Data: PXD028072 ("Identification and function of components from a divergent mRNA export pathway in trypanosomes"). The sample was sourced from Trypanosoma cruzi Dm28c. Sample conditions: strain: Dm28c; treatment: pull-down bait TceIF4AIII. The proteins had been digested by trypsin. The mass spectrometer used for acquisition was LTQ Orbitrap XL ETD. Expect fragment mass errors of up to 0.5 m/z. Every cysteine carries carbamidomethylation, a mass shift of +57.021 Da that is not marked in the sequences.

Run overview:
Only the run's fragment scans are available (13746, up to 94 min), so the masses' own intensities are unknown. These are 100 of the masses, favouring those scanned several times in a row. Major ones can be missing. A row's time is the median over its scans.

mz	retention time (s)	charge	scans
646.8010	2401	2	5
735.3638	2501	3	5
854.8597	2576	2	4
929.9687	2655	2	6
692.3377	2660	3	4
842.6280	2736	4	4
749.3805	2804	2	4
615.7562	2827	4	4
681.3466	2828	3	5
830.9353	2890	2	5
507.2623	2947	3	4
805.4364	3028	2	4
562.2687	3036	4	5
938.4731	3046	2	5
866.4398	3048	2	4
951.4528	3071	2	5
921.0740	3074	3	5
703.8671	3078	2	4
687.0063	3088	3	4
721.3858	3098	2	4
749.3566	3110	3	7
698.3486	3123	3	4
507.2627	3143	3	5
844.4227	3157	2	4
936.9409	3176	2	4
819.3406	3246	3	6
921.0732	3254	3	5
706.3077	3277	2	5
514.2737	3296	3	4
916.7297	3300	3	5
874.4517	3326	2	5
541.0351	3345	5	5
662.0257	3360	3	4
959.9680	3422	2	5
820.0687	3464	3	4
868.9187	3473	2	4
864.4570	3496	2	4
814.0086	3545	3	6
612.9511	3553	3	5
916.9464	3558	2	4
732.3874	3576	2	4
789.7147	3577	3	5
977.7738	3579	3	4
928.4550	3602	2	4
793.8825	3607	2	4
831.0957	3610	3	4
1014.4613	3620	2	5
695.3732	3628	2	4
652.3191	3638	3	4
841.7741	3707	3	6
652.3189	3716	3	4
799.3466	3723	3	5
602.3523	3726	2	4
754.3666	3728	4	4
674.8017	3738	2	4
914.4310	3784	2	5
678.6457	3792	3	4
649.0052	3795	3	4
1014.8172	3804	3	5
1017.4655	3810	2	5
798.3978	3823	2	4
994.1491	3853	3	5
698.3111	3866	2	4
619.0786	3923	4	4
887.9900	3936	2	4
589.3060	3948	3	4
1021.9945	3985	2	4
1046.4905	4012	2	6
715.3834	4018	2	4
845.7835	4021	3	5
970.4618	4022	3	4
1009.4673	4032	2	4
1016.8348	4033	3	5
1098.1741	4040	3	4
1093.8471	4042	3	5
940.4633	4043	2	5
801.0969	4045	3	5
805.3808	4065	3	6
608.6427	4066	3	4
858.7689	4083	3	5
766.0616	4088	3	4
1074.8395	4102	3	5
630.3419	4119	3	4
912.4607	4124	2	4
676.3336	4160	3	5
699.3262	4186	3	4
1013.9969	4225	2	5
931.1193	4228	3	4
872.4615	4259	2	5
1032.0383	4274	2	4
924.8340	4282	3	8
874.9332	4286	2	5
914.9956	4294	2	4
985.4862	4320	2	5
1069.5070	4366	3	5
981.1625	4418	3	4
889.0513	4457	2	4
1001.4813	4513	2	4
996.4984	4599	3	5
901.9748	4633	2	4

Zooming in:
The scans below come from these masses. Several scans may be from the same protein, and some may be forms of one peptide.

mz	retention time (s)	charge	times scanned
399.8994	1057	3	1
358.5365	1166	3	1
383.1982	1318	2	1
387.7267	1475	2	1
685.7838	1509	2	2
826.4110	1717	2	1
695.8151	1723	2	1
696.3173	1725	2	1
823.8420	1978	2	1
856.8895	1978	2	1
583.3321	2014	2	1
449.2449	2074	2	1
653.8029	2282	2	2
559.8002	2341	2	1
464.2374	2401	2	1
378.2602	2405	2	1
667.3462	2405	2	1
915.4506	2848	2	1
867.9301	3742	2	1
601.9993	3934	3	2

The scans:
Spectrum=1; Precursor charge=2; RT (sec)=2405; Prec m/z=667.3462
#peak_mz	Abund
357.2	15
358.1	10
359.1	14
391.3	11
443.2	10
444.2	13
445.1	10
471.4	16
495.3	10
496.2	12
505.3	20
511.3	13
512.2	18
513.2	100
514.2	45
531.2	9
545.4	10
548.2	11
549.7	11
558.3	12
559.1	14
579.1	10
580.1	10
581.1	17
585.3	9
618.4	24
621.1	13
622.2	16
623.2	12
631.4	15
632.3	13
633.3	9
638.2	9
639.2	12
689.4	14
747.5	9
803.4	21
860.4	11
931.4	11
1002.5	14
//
Match: AFLAQNAINTDR - high
Source protein: Uncharacterized protein (TCDM_06825, V5BFQ6)
What each peak is: 618.4 y5, 803.4 y7, 505.3 y4, 1002.5 y9, 689.4 y6, 558.3 y10^2, 931.4 y8, 391.3 y3

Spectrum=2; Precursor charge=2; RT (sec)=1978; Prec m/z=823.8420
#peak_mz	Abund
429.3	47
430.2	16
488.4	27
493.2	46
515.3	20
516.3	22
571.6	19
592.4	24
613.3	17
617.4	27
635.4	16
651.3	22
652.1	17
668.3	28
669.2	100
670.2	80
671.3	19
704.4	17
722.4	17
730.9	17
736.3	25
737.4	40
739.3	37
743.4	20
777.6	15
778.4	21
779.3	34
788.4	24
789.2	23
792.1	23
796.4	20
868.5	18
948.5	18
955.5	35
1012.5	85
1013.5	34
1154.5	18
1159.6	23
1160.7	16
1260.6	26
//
Match: ADAETFGSEM[+15.9949]VGNM[+15.9949]R - high
Source protein: Kinesin (TCDM_02002, V5BN65)
What each peak is: 1012.5 y9, 493.2 y4, 739.3 y6, 955.5 y8, 779.3 b8, 1013.5 y9 M+1, 617.4 b6-H2O, 488.4 b5, 1260.6 y11, 788.4 y14^2, 592.4 y5, 1159.6 y10, 1154.5 b11, 868.5 y7, 730.9 y13^2, 1160.7 y10 M+1, 635.4 b6

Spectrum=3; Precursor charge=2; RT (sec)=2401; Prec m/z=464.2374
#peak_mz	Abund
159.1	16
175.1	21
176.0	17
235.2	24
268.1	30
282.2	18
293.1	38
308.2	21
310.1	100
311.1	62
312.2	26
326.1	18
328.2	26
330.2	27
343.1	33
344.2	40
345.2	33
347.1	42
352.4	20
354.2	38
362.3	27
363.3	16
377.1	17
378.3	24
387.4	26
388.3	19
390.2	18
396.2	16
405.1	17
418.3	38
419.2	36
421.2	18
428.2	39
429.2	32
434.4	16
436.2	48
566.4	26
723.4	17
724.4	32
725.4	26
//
Match: not identified

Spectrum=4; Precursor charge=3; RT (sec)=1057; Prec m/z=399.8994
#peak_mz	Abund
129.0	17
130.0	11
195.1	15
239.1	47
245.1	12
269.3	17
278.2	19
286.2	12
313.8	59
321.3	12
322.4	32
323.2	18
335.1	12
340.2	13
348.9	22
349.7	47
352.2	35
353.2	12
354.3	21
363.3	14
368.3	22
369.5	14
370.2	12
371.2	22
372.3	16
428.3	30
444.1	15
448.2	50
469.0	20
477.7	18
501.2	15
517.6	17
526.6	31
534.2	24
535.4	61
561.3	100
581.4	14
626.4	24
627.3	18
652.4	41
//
Match: KDEKAPTPALK - high
Source protein: Present in the outer mitochondrial membrane proteome 22 (C4B63_9g383, A0A2V2VUD0)
What each peak is: 535.4 y10^2, 313.8 y6^2 or b9^3, 349.7 y7^2, 526.6 b10^2, 428.3 y4, 626.4 y6, 477.7 y9^2, 129.0 y1-H2O, 501.2 b4, 335.1 b6^2

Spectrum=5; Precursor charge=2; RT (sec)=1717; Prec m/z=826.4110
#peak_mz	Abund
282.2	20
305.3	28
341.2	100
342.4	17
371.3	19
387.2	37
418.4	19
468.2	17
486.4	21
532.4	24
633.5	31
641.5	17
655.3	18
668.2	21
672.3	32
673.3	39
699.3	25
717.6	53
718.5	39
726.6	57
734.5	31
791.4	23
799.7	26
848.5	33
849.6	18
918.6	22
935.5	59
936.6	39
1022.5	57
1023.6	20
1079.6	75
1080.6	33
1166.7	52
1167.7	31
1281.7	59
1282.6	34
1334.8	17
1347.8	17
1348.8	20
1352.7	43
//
Match: VTVADSGSSNTTNLASK - high
Source protein: Present in the outer mitochondrial membrane proteome 22 (C4B63_9g383, A0A2V2VUD0)
What each peak is: 1079.6 y11, 1281.7 y13, 935.5 y9, 726.6 y15^2, 1022.5 y10, 1166.7 y12, 1352.7 y14, 936.6 y9 M+1, 1282.6 y13 M+1, 848.5 y8, 1080.6 y11 M+1, 1167.7 y12 M+1, 734.5 y7, 633.5 y6, 305.3 y3, 699.3 b8-H2O, 532.4 y5, 918.6 b10, 486.4 b5, 1023.6 y10 M+1, 282.2 b3-H2O, 418.4 y4, 371.3 b4, 849.6 y8 M+1, 1347.8 b14, 641.5 y13^2, 468.2 b5-H2O or y9^2

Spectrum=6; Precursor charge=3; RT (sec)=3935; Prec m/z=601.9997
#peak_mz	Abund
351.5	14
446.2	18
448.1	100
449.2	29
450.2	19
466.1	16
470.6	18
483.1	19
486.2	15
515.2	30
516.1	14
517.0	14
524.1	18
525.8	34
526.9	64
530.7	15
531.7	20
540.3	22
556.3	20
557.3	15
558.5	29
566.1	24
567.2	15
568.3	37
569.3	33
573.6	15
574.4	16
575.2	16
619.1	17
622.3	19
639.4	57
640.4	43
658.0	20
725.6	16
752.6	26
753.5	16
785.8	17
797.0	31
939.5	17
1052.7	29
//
Match: KGETLPVVDLLANGYSK - fairly high
Source protein: Large ribosomal subunit protein uL15 (Tc00.1047053508461.500, Q4E4Q8)
What each peak is: 526.9 b10^2, 639.4 y6, 568.3 y5, 1052.7 b10, 752.6 y7, 540.3 y10^2, 622.3 y6-NH3, 470.6 b9^2, 619.1 b12^2, 939.5 b9, 725.6 b7, 753.5 y7 M+1

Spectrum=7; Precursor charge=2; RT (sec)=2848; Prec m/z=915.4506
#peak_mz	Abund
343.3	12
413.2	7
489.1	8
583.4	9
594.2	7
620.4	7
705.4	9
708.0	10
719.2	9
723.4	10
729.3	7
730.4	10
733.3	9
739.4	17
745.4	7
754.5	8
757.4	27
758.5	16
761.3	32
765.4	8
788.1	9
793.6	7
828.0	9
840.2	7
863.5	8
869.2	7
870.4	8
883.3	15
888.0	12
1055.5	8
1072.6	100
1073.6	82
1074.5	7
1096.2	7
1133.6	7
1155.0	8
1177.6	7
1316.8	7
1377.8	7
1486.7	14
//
Match: DIGEVSGVPSNENVDIGK selected as M+1 - low
Source protein: RRM domain-containing protein (C4B63_8g41, A0A2V2VTT6), if the peptide is right
What each peak is: 1072.6 y10, 1073.6 y10 M+1, 757.4 b8, 739.4 b8-H2O, 758.5 b8 M+1, 708.0 y14^2, 583.4 b6-H2O, 870.4 y8-H2O, 729.3 a8

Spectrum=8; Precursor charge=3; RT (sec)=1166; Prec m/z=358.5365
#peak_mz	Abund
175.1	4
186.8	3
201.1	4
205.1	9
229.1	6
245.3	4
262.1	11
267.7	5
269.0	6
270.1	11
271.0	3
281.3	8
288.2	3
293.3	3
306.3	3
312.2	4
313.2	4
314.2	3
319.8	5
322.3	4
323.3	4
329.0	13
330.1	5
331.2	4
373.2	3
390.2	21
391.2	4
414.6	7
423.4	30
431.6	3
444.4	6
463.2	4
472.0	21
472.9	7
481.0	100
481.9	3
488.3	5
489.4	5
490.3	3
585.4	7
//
Match: LDKVEVQSR - high
Source protein: Mitochondrial RNA-binding protein 2 (TCDM_14392, V5AY48)
What each peak is: 481.0 y8^2, 423.4 y7^2, 390.2 y3, 262.1 y2, 585.4 b5, 229.1 b2, 175.1 y1, 391.2 y3 M+1, 201.1 a2

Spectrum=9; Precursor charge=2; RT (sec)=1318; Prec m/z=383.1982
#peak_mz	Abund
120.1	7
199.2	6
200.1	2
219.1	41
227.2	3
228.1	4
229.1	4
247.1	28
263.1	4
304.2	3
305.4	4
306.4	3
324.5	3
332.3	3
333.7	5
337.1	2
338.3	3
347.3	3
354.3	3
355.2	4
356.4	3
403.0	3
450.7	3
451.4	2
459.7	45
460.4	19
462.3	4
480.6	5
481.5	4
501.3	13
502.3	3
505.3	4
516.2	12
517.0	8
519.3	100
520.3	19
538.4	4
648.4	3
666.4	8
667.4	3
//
Match: VFGTEGR - fairly high
Source protein: Kinesin (TCDM_02002, V5BN65)
What each peak is: 519.3 y5, 219.1 a2, 247.1 b2, 520.3 y5 M+1, 501.3 y5-H2O, 516.2 b5-H2O, 666.4 y6, 120.1 immonium F, 462.3 y4, 229.1 b2-H2O, 648.4 y6-H2O, 304.2 b3, 667.4 y6 M+1

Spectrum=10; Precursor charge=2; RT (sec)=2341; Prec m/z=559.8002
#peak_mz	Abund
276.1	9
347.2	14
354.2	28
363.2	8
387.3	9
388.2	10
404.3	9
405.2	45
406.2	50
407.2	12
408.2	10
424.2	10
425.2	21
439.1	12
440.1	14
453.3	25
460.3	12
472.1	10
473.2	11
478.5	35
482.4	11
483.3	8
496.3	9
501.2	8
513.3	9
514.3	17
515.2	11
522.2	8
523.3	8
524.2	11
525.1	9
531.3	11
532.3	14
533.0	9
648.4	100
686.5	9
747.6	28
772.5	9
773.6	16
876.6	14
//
Match: ELEVSTLAEK - high
Source protein: MSP domain-containing protein (TCDM_13989, V5BI56)
What each peak is: 648.4 y6, 354.2 b3-H2O, 747.6 y7, 453.3 b4-H2O, 347.2 y3, 876.6 y8, 460.3 y4, 439.1 y8^2, 772.5 b7, 276.1 y2

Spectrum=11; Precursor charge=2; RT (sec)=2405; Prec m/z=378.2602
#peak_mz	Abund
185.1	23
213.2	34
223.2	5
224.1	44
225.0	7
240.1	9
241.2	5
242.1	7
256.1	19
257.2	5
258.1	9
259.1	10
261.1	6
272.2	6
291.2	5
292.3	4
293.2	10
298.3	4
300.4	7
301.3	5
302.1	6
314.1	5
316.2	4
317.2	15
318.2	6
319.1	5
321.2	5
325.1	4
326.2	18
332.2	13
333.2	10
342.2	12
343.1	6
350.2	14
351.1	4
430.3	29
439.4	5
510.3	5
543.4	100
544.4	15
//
Match: VLLLAAR - fairly high
Source protein: Uncharacterized protein (TCDM_06825, V5BFQ6)
What each peak is: 543.4 y5, 213.2 b2, 430.3 y4, 185.1 a2, 326.2 b3, 317.2 y3, 544.4 y5 M+1, 439.4 b4, 510.3 b5, 298.3 a3

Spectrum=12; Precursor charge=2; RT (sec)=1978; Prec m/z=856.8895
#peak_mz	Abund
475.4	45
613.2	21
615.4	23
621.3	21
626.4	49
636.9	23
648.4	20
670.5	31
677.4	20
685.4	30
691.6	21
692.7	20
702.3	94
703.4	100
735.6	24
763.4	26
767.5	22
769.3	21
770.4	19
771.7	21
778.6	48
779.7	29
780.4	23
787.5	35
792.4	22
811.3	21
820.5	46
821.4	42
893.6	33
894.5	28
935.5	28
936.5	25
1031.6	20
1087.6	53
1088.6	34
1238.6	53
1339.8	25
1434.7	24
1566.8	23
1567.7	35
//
Match: [-17.0265]-QLSENAGHDSTDTLNK - high
Source protein: T-complex protein 1 subunit eta (C3747_1g648, A0A2V2XVZ6)
What each peak is: 1087.6 y10, 1238.6 b12, 626.4 b6, 778.6 y7, 820.5 b8, 475.4 y4, 1088.6 y10 M+1, 893.6 y8, 670.5 b13^2, 779.7 y7 M+1, 935.5 b9, 1339.8 b13, 1434.7 b14-H2O, 1566.8 b15, 636.9 y12^2, 691.6 y6

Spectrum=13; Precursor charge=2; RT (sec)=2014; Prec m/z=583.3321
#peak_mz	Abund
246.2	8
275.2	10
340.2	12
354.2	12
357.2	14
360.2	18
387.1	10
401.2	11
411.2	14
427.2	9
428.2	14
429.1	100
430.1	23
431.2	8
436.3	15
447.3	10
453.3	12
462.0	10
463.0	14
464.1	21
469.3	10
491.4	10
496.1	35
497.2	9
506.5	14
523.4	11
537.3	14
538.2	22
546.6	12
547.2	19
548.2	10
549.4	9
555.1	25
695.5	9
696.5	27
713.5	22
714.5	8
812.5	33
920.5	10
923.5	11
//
Match: GPAQVQPIEVK - high
Source protein: Putative chaperone DNAJ protein (C4B63_2g795, A0A2V2W1B0)
What each peak is: 812.5 y7, 555.1 y10^2, 713.5 y6, 436.3 b5-NH3, 357.2 y3-H2O or y6^2, 506.5 y9^2, 453.3 b5, 354.2 b4, 920.5 b9, 246.2 y2, 714.5 y6 M+1

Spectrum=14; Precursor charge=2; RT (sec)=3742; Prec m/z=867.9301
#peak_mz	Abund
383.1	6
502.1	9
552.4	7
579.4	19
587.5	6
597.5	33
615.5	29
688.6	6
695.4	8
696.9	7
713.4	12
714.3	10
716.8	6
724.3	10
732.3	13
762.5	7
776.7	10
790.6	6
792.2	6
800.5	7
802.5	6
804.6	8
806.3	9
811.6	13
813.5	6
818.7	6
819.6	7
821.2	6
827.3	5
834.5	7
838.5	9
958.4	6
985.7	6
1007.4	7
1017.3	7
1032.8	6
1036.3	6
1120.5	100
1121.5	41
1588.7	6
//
Match: VTLTSLPGSFGGEVENQ - fairly high
Source protein: RRM domain-containing protein (C4B63_8g41, A0A2V2VTT6)
What each peak is: 1120.5 y11, 1121.5 y11 M+1, 597.5 b6-H2O, 615.5 b6, 732.3 y7, 502.1 b5, 838.5 b9-H2O, 695.4 b7-NH3, 587.5 a6, 1588.7 b16, 985.7 b10-H2O

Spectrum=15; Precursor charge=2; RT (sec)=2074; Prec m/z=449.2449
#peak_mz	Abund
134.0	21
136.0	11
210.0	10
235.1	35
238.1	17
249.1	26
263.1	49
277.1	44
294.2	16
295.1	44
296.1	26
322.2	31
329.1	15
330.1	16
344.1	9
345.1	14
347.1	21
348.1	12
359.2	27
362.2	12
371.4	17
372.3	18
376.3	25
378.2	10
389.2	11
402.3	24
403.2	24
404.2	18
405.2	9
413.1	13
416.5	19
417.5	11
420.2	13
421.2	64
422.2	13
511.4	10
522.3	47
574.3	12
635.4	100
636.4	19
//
Match: VYLYPSR - fairly high
Source protein: Ribosomal protein L35A, putative (Tc00.1047053506559.470, Q4E581)
What each peak is: 635.4 y5, 263.1 b2, 522.3 y4, 235.1 a2, 359.2 y3, 376.3 b3

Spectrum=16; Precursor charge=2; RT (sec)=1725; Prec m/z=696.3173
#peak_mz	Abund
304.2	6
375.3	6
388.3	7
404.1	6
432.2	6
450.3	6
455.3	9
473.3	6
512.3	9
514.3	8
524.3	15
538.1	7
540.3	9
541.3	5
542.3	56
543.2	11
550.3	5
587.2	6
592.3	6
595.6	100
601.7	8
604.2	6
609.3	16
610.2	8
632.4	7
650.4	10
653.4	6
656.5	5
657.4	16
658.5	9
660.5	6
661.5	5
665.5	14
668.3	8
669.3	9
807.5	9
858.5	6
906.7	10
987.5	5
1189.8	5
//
Match: TSSQENSPGFVTH selected as M+1 - low or M[+15.9949]AETTDWHKEK - very low
Another sequence also explains some of the peaks.
Source protein: ribose-phosphate diphosphokinase (TCDM_02935, V5BQA6), if the peptide is right
What each peak is for the first candidate: 542.3 y5-H2O, 657.4 y6, 543.2 y5-H2O M+1, 601.7 y11^2, 858.5 y8, 404.1 b4, 987.5 y9

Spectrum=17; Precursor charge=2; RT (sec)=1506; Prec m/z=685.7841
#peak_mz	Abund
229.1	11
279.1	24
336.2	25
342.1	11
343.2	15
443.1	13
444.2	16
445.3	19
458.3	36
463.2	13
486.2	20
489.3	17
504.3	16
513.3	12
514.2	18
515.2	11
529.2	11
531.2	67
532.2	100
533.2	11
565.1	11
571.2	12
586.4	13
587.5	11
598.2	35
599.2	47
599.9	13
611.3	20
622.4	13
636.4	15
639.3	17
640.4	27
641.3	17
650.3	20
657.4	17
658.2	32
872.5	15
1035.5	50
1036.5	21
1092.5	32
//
Match: no confident match

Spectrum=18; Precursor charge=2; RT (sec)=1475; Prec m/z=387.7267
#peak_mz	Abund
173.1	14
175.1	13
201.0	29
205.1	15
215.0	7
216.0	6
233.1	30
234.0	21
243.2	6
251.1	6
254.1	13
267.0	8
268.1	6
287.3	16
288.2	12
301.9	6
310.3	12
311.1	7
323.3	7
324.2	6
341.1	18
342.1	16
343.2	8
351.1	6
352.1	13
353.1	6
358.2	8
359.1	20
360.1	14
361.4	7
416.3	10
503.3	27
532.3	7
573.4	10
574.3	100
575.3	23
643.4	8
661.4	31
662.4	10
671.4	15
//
Match: LSASQLR - high
Source protein: Mitochondrial RNA-binding protein 2 (TCDM_14392, V5AY48)
What each peak is: 574.3 y5, 661.4 y6, 201.0 b2, 503.3 y4, 575.3 y5 M+1, 359.1 b4, 341.1 b4-H2O, 173.1 a2, 175.1 y1, 254.1 b3-H2O, 288.2 y2, 416.3 y3, 662.4 y6 M+1, 243.2 y4-H2O^2

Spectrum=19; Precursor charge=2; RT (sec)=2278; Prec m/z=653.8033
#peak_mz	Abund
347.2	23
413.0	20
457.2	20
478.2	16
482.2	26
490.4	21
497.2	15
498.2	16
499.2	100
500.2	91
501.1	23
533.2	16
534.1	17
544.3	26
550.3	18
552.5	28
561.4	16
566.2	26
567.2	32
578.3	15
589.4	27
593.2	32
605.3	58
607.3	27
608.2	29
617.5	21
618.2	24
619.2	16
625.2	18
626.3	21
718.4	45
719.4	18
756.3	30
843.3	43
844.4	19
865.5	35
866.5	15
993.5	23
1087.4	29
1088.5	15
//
Match: GGAQQFIDEADR - high
Source protein: T-complex protein 1 subunit eta (C3747_1g648, A0A2V2XVZ6)
What each peak is: 605.3 y5, 718.4 y6, 865.5 y7, 589.4 b6, 993.5 y8, 490.4 y4, 719.4 y6 M+1, 561.4 y9^2 or a6, 866.5 y7 M+1

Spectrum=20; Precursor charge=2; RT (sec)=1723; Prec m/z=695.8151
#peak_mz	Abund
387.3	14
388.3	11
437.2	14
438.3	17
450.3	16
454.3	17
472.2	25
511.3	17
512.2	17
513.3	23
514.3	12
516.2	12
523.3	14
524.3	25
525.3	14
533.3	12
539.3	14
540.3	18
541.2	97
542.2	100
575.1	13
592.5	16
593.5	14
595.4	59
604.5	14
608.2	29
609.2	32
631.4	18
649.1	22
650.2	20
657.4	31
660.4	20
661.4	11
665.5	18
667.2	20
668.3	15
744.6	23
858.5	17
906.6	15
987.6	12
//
Match: TSSQENSPGFVTH - fairly high
Source protein: ribose-phosphate diphosphokinase (TCDM_02935, V5BQA6)
What each peak is: 542.2 y5-H2O, 657.4 y6, 744.6 y7, 858.5 y8, 387.3 b4-NH3, 533.3 b5, 516.2 b5-NH3, 987.6 y9

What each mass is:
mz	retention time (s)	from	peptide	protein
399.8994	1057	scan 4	KDEKAPTPALK	Present in the outer mitochondrial membrane proteome 22 (A0A2V2VUD0)
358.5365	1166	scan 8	LDKVEVQSR	Mitochondrial RNA-binding protein 2 (V5AY48)
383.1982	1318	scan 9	VFGTEGR	Kinesin (V5BN65)
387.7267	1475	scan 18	LSASQLR	Mitochondrial RNA-binding protein 2 (V5AY48)
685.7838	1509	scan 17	no label	-
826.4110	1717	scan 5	VTVADSGSSNTTNLASK	Present in the outer mitochondrial membrane proteome 22 (A0A2V2VUD0)
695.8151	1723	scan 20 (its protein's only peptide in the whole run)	TSSQENSPGFVTH	ribose-phosphate diphosphokinase (V5BQA6) (rests on one peptide)
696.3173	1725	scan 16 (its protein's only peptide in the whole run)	TSSQENSPGFVTH selected as M+1 (uncertain)	ribose-phosphate diphosphokinase (V5BQA6), if the peptide is right (rests on one peptide)
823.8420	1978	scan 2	ADAETFGSEM[+15.9949]VGNM[+15.9949]R	Kinesin (V5BN65)
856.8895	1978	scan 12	[-17.0265]-QLSENAGHDSTDTLNK	T-complex protein 1 subunit eta (A0A2V2XVZ6)
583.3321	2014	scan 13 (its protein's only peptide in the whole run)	GPAQVQPIEVK	Putative chaperone DNAJ protein (A0A2V2W1B0) (rests on one peptide)
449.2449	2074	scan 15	VYLYPSR	Ribosomal protein L35A, putative (Q4E581)
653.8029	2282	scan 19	GGAQQFIDEADR	T-complex protein 1 subunit eta (A0A2V2XVZ6)
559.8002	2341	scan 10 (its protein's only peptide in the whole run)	ELEVSTLAEK	MSP domain-containing protein (V5BI56) (rests on one peptide)
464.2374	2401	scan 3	no label	-
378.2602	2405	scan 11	VLLLAAR	Uncharacterized protein (V5BFQ6)
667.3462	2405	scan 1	AFLAQNAINTDR	Uncharacterized protein (V5BFQ6)
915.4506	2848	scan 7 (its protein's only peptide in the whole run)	DIGEVSGVPSNENVDIGK selected as M+1 (uncertain)	RRM domain-containing protein (A0A2V2VTT6), if the peptide is right (rests on one peptide)
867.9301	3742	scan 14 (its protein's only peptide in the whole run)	VTLTSLPGSFGGEVENQ	RRM domain-containing protein (A0A2V2VTT6) (rests on one peptide)
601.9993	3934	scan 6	KGETLPVVDLLANGYSK	Large ribosomal subunit protein uL15 (Q4E4Q8)

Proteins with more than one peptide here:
- Scans 1 and 11: 2 peptides of Uncharacterized protein (TCDM_06825, V5BFQ6). These scans cover residues 285-296 and 342-348 of its 562 residues.
- Scans 2 and 9: 2 peptides of Kinesin (TCDM_02002, V5BN65). These scans cover residues 93-99 and 293-307 of its 324 residues.
- Scans 4 and 5: 2 peptides of Present in the outer mitochondrial membrane proteome 22 (C4B63_9g383, A0A2V2VUD0). These scans cover residues 353-363 and 379-395 of its 792 residues.
- Scans 8 and 18: 2 peptides of Mitochondrial RNA-binding protein 2 (TCDM_14392, V5AY48). These scans cover residues 60-66 and 143-151 of its 225 residues.
- Scans 12 and 19: 2 peptides of T-complex protein 1 subunit eta (C3747_1g648, A0A2V2XVZ6). These scans cover residues 374-385 and 446-461 of its 568 residues.